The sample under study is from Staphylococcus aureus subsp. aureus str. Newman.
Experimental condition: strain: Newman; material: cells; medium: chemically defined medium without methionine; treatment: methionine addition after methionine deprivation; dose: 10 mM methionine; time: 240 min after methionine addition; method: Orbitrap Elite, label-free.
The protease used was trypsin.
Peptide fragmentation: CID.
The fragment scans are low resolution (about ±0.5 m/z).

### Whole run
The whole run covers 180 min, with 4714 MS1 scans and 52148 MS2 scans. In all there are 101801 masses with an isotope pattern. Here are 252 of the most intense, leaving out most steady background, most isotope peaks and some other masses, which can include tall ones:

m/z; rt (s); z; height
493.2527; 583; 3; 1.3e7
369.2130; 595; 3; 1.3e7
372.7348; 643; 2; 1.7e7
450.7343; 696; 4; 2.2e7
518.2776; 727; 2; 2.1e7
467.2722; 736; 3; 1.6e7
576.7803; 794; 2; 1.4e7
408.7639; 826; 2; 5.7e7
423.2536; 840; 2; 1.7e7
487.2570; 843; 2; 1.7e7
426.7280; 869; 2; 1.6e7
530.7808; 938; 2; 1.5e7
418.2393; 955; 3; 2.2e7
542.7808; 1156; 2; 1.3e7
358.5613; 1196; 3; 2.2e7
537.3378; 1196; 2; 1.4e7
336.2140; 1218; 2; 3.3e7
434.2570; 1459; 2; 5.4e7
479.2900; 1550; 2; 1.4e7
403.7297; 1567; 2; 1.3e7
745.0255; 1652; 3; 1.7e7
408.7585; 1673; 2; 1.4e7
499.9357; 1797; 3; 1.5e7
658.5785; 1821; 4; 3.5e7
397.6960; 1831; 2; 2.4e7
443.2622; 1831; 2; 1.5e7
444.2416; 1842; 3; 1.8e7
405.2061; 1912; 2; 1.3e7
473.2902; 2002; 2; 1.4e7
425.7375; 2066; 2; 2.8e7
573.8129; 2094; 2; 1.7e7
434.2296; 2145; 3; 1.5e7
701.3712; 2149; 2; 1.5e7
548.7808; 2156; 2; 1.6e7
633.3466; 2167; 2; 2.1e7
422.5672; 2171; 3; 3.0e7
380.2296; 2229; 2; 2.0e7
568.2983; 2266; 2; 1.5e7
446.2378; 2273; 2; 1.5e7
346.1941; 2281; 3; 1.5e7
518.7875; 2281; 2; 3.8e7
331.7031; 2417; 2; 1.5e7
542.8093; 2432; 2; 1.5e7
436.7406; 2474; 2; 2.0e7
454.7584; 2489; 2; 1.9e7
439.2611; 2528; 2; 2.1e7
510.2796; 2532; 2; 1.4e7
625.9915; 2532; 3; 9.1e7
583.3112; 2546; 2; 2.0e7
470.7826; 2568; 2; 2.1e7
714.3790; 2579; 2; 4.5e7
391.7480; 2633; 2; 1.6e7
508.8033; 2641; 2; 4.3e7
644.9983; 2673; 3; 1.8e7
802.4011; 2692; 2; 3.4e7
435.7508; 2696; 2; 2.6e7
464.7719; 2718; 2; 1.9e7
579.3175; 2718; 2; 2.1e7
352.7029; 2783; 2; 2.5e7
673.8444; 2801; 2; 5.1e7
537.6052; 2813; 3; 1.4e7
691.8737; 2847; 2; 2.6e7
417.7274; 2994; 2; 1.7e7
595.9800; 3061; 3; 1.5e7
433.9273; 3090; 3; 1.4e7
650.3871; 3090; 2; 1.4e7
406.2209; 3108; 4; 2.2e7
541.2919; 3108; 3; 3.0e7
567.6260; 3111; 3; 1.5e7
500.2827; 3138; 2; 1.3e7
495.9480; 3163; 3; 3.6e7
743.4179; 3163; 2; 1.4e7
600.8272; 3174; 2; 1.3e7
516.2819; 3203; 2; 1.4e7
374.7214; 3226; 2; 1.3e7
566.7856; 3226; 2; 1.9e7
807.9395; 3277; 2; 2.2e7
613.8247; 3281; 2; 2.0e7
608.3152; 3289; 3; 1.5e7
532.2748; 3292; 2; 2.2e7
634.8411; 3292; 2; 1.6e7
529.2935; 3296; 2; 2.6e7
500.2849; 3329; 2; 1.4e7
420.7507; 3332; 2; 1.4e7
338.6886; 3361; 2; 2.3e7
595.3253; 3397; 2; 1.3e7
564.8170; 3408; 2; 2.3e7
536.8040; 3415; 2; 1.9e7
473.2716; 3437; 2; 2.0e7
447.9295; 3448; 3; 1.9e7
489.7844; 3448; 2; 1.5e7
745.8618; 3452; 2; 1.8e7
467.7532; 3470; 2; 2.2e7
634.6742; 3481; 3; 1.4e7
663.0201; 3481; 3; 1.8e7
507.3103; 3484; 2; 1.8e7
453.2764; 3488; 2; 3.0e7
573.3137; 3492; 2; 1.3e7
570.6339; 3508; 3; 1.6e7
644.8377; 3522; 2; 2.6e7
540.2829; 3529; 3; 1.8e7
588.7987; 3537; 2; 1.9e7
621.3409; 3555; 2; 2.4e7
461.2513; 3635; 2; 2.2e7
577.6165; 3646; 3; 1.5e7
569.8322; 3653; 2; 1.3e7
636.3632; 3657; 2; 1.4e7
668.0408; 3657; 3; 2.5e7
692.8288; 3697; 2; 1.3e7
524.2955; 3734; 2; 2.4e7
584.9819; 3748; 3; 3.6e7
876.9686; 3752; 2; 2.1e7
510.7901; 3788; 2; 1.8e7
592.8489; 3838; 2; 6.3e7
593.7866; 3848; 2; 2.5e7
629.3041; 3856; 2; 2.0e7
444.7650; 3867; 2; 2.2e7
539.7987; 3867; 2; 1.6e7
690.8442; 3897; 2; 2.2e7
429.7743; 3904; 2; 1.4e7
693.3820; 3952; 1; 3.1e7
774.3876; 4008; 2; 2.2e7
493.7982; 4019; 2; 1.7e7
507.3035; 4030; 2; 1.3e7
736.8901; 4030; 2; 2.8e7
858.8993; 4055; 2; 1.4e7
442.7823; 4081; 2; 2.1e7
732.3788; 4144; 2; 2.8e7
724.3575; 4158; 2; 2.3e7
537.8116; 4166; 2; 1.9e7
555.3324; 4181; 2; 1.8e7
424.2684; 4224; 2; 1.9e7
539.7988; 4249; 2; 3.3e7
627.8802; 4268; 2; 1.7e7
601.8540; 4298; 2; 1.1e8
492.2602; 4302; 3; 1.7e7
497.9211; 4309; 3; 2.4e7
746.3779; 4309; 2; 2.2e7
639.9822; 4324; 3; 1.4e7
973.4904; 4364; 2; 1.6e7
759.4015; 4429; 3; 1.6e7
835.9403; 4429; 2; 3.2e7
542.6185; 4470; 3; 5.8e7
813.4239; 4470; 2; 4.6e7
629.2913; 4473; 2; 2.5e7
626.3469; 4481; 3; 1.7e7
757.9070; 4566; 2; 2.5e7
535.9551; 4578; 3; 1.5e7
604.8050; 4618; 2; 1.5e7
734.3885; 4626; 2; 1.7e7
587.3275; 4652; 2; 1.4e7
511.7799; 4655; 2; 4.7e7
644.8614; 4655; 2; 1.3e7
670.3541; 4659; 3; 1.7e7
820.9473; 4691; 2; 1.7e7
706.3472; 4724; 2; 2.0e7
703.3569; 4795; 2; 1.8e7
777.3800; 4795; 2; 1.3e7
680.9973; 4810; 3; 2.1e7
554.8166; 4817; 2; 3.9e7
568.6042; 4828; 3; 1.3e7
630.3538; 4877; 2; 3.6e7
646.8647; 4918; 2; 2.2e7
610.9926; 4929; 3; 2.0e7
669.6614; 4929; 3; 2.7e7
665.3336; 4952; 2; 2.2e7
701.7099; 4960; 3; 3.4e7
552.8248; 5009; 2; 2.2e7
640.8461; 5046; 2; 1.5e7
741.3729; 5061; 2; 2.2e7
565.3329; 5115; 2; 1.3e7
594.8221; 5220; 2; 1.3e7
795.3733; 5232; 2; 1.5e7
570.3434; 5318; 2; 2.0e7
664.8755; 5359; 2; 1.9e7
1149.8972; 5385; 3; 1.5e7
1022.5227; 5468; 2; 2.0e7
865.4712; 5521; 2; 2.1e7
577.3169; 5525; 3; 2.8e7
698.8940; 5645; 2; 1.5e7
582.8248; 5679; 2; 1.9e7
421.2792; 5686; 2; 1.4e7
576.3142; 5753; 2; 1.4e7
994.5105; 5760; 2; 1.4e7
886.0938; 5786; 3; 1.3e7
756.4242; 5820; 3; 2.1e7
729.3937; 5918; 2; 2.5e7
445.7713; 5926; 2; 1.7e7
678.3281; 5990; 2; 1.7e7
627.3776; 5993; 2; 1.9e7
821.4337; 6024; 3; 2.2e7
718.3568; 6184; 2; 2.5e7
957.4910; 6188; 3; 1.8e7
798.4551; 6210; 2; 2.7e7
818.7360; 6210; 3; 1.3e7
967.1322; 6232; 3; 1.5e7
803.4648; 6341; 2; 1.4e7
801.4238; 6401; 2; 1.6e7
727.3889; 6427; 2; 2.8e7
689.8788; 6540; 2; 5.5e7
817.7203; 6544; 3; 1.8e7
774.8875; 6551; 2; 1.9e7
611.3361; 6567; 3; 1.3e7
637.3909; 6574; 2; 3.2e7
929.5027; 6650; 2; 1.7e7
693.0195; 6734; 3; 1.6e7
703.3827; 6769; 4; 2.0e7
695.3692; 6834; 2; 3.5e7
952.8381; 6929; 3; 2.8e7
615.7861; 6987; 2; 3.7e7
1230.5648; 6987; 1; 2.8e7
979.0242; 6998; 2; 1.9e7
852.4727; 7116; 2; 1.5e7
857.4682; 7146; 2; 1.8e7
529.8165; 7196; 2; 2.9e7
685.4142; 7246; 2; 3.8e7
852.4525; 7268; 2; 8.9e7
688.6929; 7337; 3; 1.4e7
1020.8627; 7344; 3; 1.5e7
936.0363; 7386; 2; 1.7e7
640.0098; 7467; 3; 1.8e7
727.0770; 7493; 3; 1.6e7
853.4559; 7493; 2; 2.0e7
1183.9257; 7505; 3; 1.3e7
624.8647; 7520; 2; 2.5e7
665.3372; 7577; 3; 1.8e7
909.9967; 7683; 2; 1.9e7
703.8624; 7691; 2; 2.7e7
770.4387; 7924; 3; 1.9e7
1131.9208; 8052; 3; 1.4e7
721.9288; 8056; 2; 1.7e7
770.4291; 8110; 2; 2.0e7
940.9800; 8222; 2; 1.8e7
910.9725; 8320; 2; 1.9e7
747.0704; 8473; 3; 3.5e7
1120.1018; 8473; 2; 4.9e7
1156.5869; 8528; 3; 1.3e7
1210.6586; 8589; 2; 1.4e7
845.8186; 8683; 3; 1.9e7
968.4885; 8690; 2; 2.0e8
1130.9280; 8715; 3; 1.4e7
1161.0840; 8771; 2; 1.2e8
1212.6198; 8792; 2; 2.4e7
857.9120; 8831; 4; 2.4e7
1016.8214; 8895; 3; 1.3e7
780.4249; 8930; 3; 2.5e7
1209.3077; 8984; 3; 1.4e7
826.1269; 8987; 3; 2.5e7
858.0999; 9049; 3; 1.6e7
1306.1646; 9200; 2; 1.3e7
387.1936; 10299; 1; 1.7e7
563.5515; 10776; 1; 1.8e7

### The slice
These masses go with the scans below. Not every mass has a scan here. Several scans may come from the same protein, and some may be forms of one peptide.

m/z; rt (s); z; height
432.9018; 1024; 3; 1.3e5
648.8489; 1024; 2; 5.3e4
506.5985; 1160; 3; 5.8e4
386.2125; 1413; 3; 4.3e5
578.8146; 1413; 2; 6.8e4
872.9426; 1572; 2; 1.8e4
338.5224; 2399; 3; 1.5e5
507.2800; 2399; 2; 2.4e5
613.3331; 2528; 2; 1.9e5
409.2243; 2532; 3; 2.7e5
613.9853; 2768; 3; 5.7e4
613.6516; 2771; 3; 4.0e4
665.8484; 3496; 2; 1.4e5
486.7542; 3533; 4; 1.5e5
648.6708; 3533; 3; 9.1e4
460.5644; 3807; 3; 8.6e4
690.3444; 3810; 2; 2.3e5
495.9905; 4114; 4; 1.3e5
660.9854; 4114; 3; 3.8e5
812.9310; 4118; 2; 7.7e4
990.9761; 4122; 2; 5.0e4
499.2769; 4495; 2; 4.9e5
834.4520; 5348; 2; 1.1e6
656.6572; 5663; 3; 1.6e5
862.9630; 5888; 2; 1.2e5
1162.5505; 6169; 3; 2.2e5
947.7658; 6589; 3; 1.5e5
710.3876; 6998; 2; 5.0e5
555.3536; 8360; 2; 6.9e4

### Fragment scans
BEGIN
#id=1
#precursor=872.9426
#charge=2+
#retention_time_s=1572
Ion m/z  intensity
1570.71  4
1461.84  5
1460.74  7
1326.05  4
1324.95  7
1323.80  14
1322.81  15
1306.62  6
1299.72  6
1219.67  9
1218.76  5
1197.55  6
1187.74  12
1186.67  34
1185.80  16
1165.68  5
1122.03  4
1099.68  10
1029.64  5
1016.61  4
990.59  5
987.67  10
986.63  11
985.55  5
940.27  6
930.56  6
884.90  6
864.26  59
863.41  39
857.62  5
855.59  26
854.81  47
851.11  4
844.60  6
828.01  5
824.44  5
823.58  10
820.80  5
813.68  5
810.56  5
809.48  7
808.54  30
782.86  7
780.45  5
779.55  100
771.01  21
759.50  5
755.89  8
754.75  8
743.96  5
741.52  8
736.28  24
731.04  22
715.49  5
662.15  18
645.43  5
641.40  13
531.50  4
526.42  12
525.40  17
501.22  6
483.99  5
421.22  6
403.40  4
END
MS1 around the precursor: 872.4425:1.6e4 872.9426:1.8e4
Fragment ions:
- y4, 526.42
- y5, 641.40
- y8, 986.63
- y9, 1099.68
- y10, 1186.67
- y11, 1323.80
- y12, 1460.74
- y12^2, 731.04
- y13^2, 779.55
- b6, 645.43
- b9, 990.59
- b11, 1218.76
- b4-18, 403.40
- b7-17, 741.52
- b12-18, 1299.72
- precursor-18^2, 863.41
- y10 13C, 1187.74
- y11 13C, 1324.95
- y12 13C, 1461.84
Rank 1: VSPHHSITMLDVN[Deamidated]HR at M+1
Match probability: 90%
Other contenders: nothing close

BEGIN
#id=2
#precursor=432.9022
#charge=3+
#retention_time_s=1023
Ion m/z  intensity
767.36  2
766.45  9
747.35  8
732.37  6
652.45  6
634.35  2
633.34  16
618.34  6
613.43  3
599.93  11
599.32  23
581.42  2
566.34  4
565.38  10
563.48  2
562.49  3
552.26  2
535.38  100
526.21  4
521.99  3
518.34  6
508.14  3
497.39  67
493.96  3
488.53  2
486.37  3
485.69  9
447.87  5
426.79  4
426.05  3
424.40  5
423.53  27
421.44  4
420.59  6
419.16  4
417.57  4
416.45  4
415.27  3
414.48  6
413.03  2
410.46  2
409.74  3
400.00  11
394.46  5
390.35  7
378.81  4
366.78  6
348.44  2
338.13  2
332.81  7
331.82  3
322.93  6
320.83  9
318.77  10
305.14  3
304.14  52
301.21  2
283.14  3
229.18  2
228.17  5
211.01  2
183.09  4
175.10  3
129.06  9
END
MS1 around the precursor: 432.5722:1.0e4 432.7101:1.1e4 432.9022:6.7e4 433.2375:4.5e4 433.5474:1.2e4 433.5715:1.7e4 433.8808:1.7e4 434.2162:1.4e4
Fragment ions:
- y1, 175.10
- y2, 304.14
- y3, 419.16
- y4, 518.34
- y5, 633.34
- y6, 732.37
- y6^2, 366.78
- y8^2, 485.69
- y9^2, 535.38
- y10^2, 599.32
- y10^3, 400.00
- b2, 228.17
- b5, 565.38
- b9^2, 497.39
- b5 13C, 566.34
- y5 13C, 634.35
Rank 1: VKVTHVDVDER
Match probability: 99%
Other contenders: nothing close

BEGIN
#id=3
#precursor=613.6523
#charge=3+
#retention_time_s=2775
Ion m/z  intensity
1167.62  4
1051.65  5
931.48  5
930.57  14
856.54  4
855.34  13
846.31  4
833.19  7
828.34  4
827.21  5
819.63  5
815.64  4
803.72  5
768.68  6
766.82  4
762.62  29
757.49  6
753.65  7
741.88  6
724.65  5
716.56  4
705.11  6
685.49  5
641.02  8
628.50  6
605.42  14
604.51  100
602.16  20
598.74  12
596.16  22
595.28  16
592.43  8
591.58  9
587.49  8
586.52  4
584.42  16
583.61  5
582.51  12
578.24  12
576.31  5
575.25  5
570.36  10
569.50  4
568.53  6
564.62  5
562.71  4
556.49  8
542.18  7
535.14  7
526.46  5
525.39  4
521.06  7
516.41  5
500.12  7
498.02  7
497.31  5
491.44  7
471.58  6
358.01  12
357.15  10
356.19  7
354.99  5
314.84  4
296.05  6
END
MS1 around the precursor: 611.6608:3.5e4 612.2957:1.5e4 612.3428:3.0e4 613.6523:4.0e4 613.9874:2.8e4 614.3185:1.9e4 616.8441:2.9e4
Fragment ions:
- y5, 628.50
- y6, 757.49
- y10, 1167.62
- y10^2, 584.42
- y11^2, 641.02
- y12^2, 705.11
- y13^2, 762.62
Rank 1: WEDKLPELAEHTSKR
Match probability: 99%
Other contenders: nothing close

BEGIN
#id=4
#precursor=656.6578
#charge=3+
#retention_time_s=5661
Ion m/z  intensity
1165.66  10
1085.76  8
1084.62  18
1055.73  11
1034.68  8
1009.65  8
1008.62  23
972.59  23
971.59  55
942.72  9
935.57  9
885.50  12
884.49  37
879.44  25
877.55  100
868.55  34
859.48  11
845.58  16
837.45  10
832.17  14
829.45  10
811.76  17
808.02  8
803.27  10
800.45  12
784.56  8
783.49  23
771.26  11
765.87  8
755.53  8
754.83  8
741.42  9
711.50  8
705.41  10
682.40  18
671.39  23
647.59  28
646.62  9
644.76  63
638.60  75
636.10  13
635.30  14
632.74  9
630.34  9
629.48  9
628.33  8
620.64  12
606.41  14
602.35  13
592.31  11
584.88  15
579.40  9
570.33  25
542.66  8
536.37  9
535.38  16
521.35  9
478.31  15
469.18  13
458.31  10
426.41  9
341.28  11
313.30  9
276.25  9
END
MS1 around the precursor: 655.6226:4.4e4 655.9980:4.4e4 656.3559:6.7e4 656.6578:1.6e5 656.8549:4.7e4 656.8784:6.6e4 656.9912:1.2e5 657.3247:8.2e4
Fragment ions:
- y3, 469.18
- y4, 570.33
- y5, 671.39
- y6, 800.45
- y7^2, 458.31
- y13^2, 755.53
- y14^2, 811.76
- y15^2, 877.55
- b8, 879.44
- b11^2, 584.88
- b15^2, 832.17
- y15-18^2, 868.55
Rank 1: TLMLLHGLSSDETTYMR
Match probability: 99%
Other contenders: nothing close

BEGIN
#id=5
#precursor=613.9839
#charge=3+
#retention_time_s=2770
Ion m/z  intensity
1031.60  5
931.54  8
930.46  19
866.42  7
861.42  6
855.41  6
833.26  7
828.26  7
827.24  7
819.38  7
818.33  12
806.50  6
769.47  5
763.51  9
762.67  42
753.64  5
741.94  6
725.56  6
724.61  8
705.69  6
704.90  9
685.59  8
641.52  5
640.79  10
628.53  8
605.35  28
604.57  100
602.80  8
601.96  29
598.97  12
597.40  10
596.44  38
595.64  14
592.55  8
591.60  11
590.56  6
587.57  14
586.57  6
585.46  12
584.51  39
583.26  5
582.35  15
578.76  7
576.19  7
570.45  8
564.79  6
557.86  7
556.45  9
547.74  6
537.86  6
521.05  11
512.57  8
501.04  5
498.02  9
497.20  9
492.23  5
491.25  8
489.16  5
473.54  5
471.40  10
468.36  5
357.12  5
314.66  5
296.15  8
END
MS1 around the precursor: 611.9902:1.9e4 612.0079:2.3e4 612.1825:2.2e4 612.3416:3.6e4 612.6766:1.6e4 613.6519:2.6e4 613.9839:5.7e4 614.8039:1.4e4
Fragment ions:
- y4, 491.25
- y5, 628.53
- y8^2, 471.40
- y10^2, 584.51
- y11^2, 640.79
- y12^2, 704.90
- y13^2, 762.67
- b6, 769.47
Rank 1: WEDKLPELAEHTSKR at M+1
Match probability: 99%
Other contenders: nothing close

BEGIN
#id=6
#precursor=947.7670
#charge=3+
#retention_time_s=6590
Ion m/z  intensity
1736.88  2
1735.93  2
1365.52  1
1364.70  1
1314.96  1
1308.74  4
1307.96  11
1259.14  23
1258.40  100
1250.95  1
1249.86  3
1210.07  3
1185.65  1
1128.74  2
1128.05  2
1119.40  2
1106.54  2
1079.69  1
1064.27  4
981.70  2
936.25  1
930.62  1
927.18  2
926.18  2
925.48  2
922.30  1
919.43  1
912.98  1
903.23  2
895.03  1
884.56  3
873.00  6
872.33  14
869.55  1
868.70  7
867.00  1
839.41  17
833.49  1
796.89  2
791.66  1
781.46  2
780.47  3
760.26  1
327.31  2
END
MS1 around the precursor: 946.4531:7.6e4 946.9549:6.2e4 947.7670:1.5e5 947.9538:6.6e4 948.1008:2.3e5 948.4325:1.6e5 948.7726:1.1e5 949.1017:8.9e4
Fragment ions:
- y15, 1735.93
- y15^2, 868.70
- y16^2, 926.18
- y18^2, 1064.27
- y21^2, 1258.40
- y21^3, 839.41
- y22^2, 1307.96
- y22^3, 872.33
- b9, 1106.54
- y15 13C, 1736.88
Rank 1: INVPYQFEDGPGDHDYAYWDQAIK
Match probability: 90%
Other contenders: nothing close

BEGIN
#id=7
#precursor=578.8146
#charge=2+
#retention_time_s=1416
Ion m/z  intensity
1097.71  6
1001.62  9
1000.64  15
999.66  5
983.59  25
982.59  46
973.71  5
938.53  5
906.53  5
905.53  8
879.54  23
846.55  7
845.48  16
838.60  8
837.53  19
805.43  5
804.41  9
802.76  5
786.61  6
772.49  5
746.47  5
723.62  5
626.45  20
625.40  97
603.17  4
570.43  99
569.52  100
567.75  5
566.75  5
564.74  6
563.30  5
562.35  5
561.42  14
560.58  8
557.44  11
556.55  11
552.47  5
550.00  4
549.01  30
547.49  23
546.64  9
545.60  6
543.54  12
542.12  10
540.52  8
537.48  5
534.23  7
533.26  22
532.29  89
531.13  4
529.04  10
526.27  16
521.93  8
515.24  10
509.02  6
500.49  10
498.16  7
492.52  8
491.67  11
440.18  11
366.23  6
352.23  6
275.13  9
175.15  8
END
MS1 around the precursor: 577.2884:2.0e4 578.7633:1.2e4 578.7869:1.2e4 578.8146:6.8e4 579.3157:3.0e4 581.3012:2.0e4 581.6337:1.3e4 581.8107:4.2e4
Fragment ions:
- y1, 175.15
- y5, 625.40
- y7, 837.53
- y8, 1000.64
- b4, 532.29
- b6, 746.47
- b7, 845.48
- b8, 982.59
- b4-17, 515.24
- precursor-18^2, 569.52
- b4 13C, 533.26
- y5 13C, 626.45
- y7 13C, 838.60
- b7 13C, 846.55
- y8 13C, 1001.62
Rank 1: RYPDLTVHR
Match probability: 99%
Other contenders: nothing close

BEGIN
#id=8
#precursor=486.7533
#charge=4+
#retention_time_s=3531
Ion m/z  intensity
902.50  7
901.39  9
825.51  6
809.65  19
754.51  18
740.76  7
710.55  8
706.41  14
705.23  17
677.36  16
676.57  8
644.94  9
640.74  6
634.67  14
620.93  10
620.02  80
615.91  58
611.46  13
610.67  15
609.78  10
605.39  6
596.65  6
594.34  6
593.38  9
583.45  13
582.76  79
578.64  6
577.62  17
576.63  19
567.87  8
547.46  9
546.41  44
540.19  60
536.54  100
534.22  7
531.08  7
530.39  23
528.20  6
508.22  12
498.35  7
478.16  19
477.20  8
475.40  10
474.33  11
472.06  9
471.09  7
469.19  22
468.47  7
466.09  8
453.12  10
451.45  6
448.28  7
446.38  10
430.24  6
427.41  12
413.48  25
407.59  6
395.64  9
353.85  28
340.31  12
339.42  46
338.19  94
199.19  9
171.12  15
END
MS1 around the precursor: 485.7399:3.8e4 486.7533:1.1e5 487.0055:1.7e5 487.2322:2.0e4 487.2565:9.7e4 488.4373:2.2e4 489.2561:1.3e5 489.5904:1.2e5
Fragment ions:
- y2, 338.19
- y3, 453.12
- y4, 540.19
- y5, 677.36
- y9^2, 546.41
- y10^2, 620.02
- y11^2, 676.57
- y11^3, 451.45
- y12^2, 740.76
- y13^2, 809.65
- y14^3, 582.76
- y15^3, 615.91
- b2, 199.19
- b5, 593.38
- b6^2, 353.85
- b7^2, 427.41
- b9^2, 528.20
- b11^2, 634.67
- b12^3, 469.19
- b14^3, 536.54
- b4-18, 446.38
- a2, 171.12
- a7, 825.51
Rank 1: VVKHEIFDSVIHSDYR
Match probability: 99%
Other contenders: nothing close

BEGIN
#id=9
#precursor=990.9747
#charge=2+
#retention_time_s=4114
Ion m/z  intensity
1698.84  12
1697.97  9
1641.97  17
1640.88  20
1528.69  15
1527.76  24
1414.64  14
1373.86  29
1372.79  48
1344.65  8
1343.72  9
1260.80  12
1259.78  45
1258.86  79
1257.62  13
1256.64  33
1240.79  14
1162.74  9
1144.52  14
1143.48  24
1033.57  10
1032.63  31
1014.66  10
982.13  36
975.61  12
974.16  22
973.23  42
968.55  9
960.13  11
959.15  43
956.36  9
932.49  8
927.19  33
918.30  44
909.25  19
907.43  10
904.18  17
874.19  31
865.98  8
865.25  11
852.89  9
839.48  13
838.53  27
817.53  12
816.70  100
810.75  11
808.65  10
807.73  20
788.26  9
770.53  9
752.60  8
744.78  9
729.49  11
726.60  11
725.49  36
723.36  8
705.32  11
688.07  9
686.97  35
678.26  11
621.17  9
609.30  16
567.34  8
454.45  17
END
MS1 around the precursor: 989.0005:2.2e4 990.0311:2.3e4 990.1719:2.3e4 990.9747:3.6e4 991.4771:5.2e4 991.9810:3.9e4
Fragment ions:
- y4, 454.45
- y5, 567.34
- y7, 725.49
- y8, 838.53
- y9, 975.61
- y10, 1032.63
- y12, 1258.86
- y13, 1372.79
- y13^2, 686.97
- y15^2, 788.26
- y16^2, 816.70
- y17^2, 874.19
- b6, 609.30
- b7, 723.36
- b11, 1143.48
- b12, 1256.64
- b13, 1343.72
- b14, 1414.64
- b15, 1527.76
- b16, 1640.88
- b17, 1697.97
- b18^2, 918.30
- y10-18, 1014.66
- y12-18, 1240.79
- b7-18, 705.32
- b9-17, 932.49
- precursor-18^2, 982.13
- y7 13C, 726.60
- y8 13C, 839.48
- y10 13C, 1033.57
- b11 13C, 1144.52
- b12 13C, 1257.62
- y12 13C, 1259.78
- b13 13C, 1344.65
- y13 13C, 1373.86
- b15 13C, 1528.69
- b16 13C, 1641.97
- b17 13C, 1698.84
Rank 1: YADGSDNPEGHISAILGHK
Match probability: 99%
Other contenders: nothing close

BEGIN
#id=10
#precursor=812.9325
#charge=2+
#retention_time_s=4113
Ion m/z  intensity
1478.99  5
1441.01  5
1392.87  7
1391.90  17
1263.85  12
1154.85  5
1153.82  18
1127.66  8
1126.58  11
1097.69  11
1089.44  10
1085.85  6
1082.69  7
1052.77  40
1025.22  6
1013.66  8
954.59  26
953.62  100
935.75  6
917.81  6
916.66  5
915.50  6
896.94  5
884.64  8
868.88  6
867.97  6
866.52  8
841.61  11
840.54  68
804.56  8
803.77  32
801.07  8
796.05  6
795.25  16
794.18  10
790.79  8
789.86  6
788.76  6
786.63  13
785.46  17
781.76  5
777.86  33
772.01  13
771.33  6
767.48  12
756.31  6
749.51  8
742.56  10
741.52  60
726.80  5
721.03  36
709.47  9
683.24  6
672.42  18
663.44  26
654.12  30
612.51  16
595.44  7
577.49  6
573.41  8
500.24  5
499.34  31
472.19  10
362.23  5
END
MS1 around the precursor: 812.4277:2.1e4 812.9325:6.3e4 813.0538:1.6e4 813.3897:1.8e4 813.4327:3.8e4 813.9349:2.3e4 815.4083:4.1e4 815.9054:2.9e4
Fragment ions:
- y3, 362.23
- y4, 499.34
- y5, 612.51
- y6, 741.52
- y7, 840.54
- y8, 953.62
- y9, 1052.77
- y10, 1153.82
- y10^2, 577.49
- y12^2, 663.44
- y13, 1441.01
- y13^2, 721.03
- y14^2, 777.86
- b5, 472.19
- b6, 573.41
- b7, 672.42
- b8, 785.46
- b9, 884.64
- b10, 1013.66
- b11, 1126.58
- b12, 1263.85
- b13, 1391.90
- b14, 1478.99
- y5-17, 595.44
- y8-18, 935.75
- b8-18, 767.48
- b9-18, 866.52
- precursor-18^2, 803.77
- y4 13C, 500.24
- y6 13C, 742.56
- y7 13C, 841.61
- y8 13C, 954.59
- b11 13C, 1127.66
- y10 13C, 1154.85
- b13 13C, 1392.87
Rank 1: ALDGDTVIVEIHQSK
Match probability: 99%
Other contenders: nothing close

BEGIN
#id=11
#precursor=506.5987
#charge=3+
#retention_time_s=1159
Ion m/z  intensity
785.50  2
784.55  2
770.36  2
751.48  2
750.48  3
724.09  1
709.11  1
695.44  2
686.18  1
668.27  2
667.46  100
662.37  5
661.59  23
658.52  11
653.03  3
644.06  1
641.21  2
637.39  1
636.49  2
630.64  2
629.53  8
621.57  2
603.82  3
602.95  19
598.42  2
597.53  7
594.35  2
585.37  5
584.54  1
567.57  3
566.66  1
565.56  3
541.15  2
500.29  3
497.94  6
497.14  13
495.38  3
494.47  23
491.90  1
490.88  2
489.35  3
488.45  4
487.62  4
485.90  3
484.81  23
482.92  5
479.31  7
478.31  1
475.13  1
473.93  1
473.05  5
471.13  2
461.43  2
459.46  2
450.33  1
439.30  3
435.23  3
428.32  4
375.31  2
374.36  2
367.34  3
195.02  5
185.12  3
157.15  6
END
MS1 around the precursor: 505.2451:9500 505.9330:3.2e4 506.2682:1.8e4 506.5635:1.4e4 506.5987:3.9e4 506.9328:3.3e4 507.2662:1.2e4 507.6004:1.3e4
Fragment ions:
- y10^2, 602.95
- y11^2, 667.46
- b2, 185.12
- b7, 785.50
- y11-18^2, 658.52
- b5-17, 497.14
- a2, 157.15
- b5-17 13C, 497.94
Rank 1: AIEAERDTDELKK
Match probability: 99%
Other contenders: nothing close

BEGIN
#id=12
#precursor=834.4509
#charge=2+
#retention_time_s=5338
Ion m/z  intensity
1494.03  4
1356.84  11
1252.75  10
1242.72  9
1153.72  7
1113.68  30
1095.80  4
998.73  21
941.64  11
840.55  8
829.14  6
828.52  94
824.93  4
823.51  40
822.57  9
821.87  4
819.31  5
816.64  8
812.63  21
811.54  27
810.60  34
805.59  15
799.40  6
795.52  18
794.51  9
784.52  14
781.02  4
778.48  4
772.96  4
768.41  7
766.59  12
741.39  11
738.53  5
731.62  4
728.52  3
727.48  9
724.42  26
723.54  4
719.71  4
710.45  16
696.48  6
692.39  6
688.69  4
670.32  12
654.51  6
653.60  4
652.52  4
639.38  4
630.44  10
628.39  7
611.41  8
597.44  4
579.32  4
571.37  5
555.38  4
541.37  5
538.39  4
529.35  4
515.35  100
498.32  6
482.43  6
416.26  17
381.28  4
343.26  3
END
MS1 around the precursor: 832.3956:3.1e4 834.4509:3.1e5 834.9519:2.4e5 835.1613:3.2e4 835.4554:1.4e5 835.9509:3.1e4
Fragment ions:
- y3, 416.26
- y4, 515.35
- y5, 630.44
- y6, 731.62
- y7, 828.52
- y8, 941.64
- y9, 998.73
- y10, 1113.68
- y11, 1242.72
- y12, 1356.84
- b5, 555.38
- b6, 670.32
- b7, 727.48
- b8, 840.55
- b11, 1153.72
- b12, 1252.75
- y4-17, 498.32
- y10-18, 1095.80
- b5-17, 538.39
- b6-18, 652.52
- b7-17, 710.45
- b8-18, 822.57
- b8-17, 823.51
Rank 1: VLVNEDGIPTDVQLR
Match probability: 99%
Other contenders: nothing close

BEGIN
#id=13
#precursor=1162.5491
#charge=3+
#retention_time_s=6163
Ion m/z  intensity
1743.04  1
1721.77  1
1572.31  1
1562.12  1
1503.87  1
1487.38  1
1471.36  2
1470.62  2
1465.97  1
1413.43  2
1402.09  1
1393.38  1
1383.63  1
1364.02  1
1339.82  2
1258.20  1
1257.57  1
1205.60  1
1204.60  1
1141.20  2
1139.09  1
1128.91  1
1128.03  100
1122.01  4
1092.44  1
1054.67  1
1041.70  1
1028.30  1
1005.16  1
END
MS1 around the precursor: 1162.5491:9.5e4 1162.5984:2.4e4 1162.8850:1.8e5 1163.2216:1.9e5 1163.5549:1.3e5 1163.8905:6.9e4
Fragment ions: no ion series assigned
Rank 1: SMQQAHYDDVN[Deamidated]LGHFGLSAEYYTHFTSPIR
Match probability: 40%
Other contenders: SMQQAHYDDVNLGHFGLSAEYYTHFTSPIR at M+1 (10%); something else (50%)
The extra dalton could be deamidation or an isotope peak.

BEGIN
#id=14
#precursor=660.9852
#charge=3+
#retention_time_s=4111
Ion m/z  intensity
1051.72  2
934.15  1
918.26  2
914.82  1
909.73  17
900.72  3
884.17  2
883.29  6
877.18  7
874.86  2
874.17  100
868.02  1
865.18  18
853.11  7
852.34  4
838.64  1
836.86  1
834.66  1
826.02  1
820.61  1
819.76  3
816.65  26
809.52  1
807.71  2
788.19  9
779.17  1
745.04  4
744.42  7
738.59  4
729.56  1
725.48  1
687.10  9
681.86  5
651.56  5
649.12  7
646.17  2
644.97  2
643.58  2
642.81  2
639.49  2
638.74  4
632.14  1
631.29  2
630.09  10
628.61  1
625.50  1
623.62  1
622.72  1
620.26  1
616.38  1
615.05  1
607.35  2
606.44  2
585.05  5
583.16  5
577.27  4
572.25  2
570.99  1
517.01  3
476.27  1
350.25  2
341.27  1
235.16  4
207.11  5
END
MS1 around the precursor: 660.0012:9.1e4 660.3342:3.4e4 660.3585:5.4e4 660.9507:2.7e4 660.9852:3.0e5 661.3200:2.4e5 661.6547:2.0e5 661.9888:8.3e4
Same neutral mass as scan 9, at another charge and at about the same time. Recurring here: that scan's y13^2, y15^2, y16^2 and y17^2.
Fragment ions:
- y10^2, 517.01
- y12^2, 630.09
- y13^2, 687.10
- y14^2, 744.42
- y15^2, 788.19
- y16^2, 816.65
- y17^2, 874.17
- y17^3, 583.16
- y18^2, 909.73
- b2, 235.16
- y17-18^2, 865.18
- a2, 207.11
Rank 1: YADGSDNPEGHISAILGHK
Match probability: 99%
Other contenders: nothing close

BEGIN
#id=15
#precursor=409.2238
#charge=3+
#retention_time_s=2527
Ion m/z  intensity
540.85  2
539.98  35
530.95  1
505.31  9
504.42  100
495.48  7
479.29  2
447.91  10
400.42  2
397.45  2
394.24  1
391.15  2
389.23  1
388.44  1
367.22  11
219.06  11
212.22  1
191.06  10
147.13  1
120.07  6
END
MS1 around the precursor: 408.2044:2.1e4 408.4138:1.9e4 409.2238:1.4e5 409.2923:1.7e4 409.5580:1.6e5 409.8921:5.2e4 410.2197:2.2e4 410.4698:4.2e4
Fragment ions:
- y7^2, 397.45
- y8^2, 447.91
- y9^2, 504.42
- y10^2, 539.98
- b2, 219.06
- b7^2, 367.22
- y9-18^2, 495.48
- a2, 191.06
Rank 1: FALTQGDKFAK
Match probability: 99%
Other contenders: nothing close

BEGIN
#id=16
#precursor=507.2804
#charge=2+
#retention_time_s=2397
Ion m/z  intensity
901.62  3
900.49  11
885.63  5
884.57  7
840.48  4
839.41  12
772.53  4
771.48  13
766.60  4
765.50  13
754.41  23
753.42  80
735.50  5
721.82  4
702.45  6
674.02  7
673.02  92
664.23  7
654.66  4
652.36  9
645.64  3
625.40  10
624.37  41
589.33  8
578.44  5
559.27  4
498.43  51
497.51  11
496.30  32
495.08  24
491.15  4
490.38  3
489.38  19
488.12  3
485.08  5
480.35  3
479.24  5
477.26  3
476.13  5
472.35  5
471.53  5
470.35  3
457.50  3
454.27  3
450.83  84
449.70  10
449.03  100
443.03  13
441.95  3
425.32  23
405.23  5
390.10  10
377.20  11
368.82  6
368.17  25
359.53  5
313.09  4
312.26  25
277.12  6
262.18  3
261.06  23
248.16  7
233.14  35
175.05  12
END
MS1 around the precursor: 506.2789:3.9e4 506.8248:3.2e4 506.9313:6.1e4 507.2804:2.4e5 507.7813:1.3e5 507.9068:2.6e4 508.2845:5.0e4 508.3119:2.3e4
Fragment ions:
- y1, 175.05
- y2, 312.26
- y3, 425.32
- y4, 496.30
- y5, 624.37
- y6, 753.42
- y6^2, 377.20
- y7, 900.49
- y7^2, 450.83
- b2, 261.06
- b3, 390.10
- b5, 589.33
- b6, 702.45
- b7, 839.41
- y4-17, 479.24
- y6-18, 735.50
- y6-18^2, 368.17
- a2, 233.14
- precursor-18^2, 498.43
- y5 13C, 625.40
- y6 13C, 754.41
- b7 13C, 840.48
- y7 13C, 901.62
Rank 1: IFEQALHR
Match probability: 99%
Other contenders: nothing close

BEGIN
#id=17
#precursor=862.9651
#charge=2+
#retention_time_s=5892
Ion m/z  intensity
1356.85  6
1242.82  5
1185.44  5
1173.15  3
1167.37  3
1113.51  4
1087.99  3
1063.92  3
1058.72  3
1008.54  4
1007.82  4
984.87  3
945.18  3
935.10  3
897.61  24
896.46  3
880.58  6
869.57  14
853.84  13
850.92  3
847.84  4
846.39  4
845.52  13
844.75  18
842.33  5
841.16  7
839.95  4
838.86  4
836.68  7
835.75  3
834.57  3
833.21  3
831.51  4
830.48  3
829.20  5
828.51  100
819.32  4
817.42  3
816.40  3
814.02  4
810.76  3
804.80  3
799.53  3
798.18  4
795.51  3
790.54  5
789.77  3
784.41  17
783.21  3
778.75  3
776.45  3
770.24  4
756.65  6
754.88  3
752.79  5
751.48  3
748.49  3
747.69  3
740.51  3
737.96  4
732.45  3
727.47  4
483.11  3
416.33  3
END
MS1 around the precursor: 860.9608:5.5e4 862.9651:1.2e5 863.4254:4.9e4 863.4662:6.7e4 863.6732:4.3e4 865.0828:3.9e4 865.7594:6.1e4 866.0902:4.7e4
Against scan 12, the neutral mass is about 57.03 Da heavier. The peaks in common include scan 12's y3, y7, y11 and y12. Moved by the same mass: that scan's b6 to 727.47, b7 to 784.41, b8 to 897.61.
Fragment ions:
- y3, 416.33
- y7, 828.51
- y11, 1242.82
- y12, 1356.85
- b6, 727.47
- b7, 784.41
- b8, 897.61
- b8-17, 880.58
- a8, 869.57
- precursor-18^2, 853.84
Rank 1: [Carbamidomethyl]-VLVNEDGIPTDVQLR
Match probability: 75%
Other contenders: something else (25%)

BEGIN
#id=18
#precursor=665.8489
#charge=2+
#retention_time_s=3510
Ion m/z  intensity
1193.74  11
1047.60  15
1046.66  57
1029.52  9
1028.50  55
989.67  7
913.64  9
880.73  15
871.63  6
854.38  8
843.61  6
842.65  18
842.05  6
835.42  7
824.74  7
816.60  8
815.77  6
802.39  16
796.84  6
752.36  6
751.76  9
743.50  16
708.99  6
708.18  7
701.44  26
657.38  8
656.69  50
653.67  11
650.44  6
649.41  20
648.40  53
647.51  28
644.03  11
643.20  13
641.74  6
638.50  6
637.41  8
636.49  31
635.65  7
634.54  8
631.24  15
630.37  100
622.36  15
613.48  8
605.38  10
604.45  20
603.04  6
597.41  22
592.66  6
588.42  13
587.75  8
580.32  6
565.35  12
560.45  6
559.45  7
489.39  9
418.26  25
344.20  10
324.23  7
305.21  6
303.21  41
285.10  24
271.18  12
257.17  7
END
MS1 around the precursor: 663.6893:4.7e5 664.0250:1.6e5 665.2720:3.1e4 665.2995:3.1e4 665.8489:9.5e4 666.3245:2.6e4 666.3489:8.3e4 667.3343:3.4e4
Fragment ions:
- y2, 303.21
- y3, 418.26
- y5, 630.37
- y6, 743.50
- y7, 842.65
- y8, 989.67
- y9, 1046.66
- y10, 1193.74
- y10^2, 597.41
- b2, 285.10
- b4, 489.39
- b5, 588.42
- b6, 701.44
- b8, 913.64
- b9, 1028.50
- b3-18, 324.23
- a2, 257.17
- precursor-18^2, 656.69
- y5 13C, 631.24
- y7 13C, 843.61
- b9 13C, 1029.52
- y9 13C, 1047.60
Rank 1: HFGFVIPDDKR
Match probability: 99%
Other contenders: nothing close

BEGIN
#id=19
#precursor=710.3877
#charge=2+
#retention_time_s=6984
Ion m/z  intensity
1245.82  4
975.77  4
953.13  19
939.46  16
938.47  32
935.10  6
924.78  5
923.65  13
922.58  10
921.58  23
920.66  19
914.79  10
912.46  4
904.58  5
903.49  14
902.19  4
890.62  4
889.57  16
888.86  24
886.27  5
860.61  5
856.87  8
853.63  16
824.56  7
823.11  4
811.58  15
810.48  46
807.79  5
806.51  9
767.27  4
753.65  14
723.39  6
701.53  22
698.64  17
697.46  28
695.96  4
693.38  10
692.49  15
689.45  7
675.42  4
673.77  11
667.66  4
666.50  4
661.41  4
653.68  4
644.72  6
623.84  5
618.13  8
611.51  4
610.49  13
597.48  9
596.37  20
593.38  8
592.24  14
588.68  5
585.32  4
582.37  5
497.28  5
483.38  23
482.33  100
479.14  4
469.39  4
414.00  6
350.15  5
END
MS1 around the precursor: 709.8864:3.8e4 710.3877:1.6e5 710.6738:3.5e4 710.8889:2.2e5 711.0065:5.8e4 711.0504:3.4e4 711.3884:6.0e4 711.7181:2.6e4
Fragment ions:
- y4, 482.33
- y5, 596.37
- y6, 697.46
- y7, 810.48
- y8, 923.65
- b3, 350.15
- b4, 497.28
- b5, 610.49
- b6, 723.39
- b7, 824.56
- b8, 938.47
- b4-18, 479.14
- b5-18, 592.24
- b7-18, 806.51
- a5, 582.37
- precursor-18^2, 701.53
- y4 13C, 483.38
- y5 13C, 597.48
- b5 13C, 611.51
- y7 13C, 811.58
- y8 13C, 924.78
- b8 13C, 939.46
Rank 1: SFDFILTNPPIR
Match probability: 99%
Other contenders: nothing close

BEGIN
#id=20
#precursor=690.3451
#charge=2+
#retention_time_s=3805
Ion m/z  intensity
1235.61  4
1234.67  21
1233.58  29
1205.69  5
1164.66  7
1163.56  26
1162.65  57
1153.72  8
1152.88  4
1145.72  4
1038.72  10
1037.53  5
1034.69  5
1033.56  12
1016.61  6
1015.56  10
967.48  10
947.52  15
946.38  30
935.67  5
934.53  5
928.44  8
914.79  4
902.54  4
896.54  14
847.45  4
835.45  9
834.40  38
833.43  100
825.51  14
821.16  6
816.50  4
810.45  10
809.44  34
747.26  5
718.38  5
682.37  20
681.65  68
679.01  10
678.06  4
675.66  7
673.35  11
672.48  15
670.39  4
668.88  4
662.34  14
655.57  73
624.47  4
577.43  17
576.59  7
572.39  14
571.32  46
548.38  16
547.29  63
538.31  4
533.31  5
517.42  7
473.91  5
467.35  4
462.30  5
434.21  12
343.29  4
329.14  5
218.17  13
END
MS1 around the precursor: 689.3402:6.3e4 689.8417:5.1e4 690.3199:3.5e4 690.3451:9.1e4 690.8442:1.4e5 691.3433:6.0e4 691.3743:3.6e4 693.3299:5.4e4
Fragment ions:
- y2, 218.17
- y4, 434.21
- y5, 547.29
- y6, 662.34
- y7, 809.44
- y9, 1037.53
- b3, 343.29
- b5, 571.32
- b6, 718.38
- b7, 833.43
- b8, 946.38
- b9, 1033.56
- b10, 1162.65
- b11, 1233.58
- y3-18, 329.14
- b7-17, 816.50
- b8-18, 928.44
- b9-18, 1015.56
- precursor-18^2, 681.65
- y5 13C, 548.38
- b5 13C, 572.39
- y7 13C, 810.45
- b7 13C, 834.40
- b8 13C, 947.52
- b9 13C, 1034.69
- b10 13C, 1163.56
- b11 13C, 1234.67
Rank 1: RGEIDFDISEAK
Match probability: 99%
Other contenders: nothing close

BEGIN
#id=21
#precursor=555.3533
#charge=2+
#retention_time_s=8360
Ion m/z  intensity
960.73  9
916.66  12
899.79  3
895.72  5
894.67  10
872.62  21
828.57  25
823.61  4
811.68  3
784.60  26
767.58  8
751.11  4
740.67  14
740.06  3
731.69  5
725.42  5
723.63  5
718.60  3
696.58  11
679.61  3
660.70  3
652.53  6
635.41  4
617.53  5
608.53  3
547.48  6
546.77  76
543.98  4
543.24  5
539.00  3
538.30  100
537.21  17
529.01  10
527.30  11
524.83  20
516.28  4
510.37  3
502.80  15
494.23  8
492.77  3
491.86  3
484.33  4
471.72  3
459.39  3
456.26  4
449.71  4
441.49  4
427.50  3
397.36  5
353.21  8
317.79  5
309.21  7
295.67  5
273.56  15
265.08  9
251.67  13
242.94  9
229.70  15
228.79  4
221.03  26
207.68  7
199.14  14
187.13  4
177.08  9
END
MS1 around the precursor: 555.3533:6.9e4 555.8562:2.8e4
Fragment ions: no ion series assigned
Rank 1: no confident match

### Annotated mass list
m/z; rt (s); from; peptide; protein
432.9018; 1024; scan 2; VKVTHVDVDER; rnr
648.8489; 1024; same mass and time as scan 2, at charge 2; VKVTHVDVDER; rnr
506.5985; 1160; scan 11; AIEAERDTDELKK; rnr
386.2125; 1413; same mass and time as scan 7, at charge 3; RYPDLTVHR; rnr
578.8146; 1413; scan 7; RYPDLTVHR; rnr
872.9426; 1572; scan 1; VSPHHSITMLDVN[Deamidated]HR at M+1; Uncharacterized protein (A0A0H3KEL6)
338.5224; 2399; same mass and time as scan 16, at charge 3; IFEQALHR; Uncharacterized protein (A0A0H3KEL6)
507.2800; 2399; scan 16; IFEQALHR; Uncharacterized protein (A0A0H3KEL6)
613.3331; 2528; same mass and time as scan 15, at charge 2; FALTQGDKFAK; estA
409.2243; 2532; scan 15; FALTQGDKFAK; estA
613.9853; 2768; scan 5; WEDKLPELAEHTSKR at M+1; rnr
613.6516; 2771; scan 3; WEDKLPELAEHTSKR; rnr
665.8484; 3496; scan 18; HFGFVIPDDKR; rnr
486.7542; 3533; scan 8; VVKHEIFDSVIHSDYR; rnr
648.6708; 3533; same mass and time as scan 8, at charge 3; VVKHEIFDSVIHSDYR; rnr
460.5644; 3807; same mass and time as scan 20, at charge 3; RGEIDFDISEAK; rnr
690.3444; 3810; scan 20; RGEIDFDISEAK; rnr
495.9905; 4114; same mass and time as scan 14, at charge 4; YADGSDNPEGHISAILGHK; rnr
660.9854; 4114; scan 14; YADGSDNPEGHISAILGHK; rnr
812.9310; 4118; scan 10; ALDGDTVIVEIHQSK; rnr
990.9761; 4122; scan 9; YADGSDNPEGHISAILGHK; rnr
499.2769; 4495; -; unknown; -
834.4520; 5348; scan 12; VLVNEDGIPTDVQLR; rnr
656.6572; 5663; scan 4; TLMLLHGLSSDETTYMR; estA
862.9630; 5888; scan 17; [Carbamidomethyl]-VLVNEDGIPTDVQLR (uncertain); rnr, if the peptide is right
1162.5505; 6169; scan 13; SMQQAHYDDVN[Deamidated]LGHFGLSAEYYTHFTSPIR (only a guess); rnr, if the peptide is right
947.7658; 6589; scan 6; INVPYQFEDGPGDHDYAYWDQAIK; estA
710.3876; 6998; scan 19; SFDFILTNPPIR; Uncharacterized protein (A0A0H3KEL6)
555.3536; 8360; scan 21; unknown; -

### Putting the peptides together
- Scans 1, 16 and 19: 3 peptides of Uncharacterized protein (NWMN_0503, A0A0H3KEL6). These scans cover residues 81-95, 127-138 and 147-154 of its 202 residues.
- Scans 2, 3, 5, 7, 8, 9, 10, 11, 12, 14, 18 and 20: 10 peptides of Ribonuclease R (rnr, A0A0H3KBL1). These scans cover residues 107-121, 152-162, 190-208, 356-371, 416-442, 565-573, 592-606, 610-622 and 694-704 of its 790 residues. Scans 13 and 17 may belong here too.
- Scans 4, 6 and 15: 3 peptides of S-formylglutathione hydrolase (estA, A0A0H3KFB7). These scans cover residues 41-57, 130-140 and 221-244 of its 253 residues.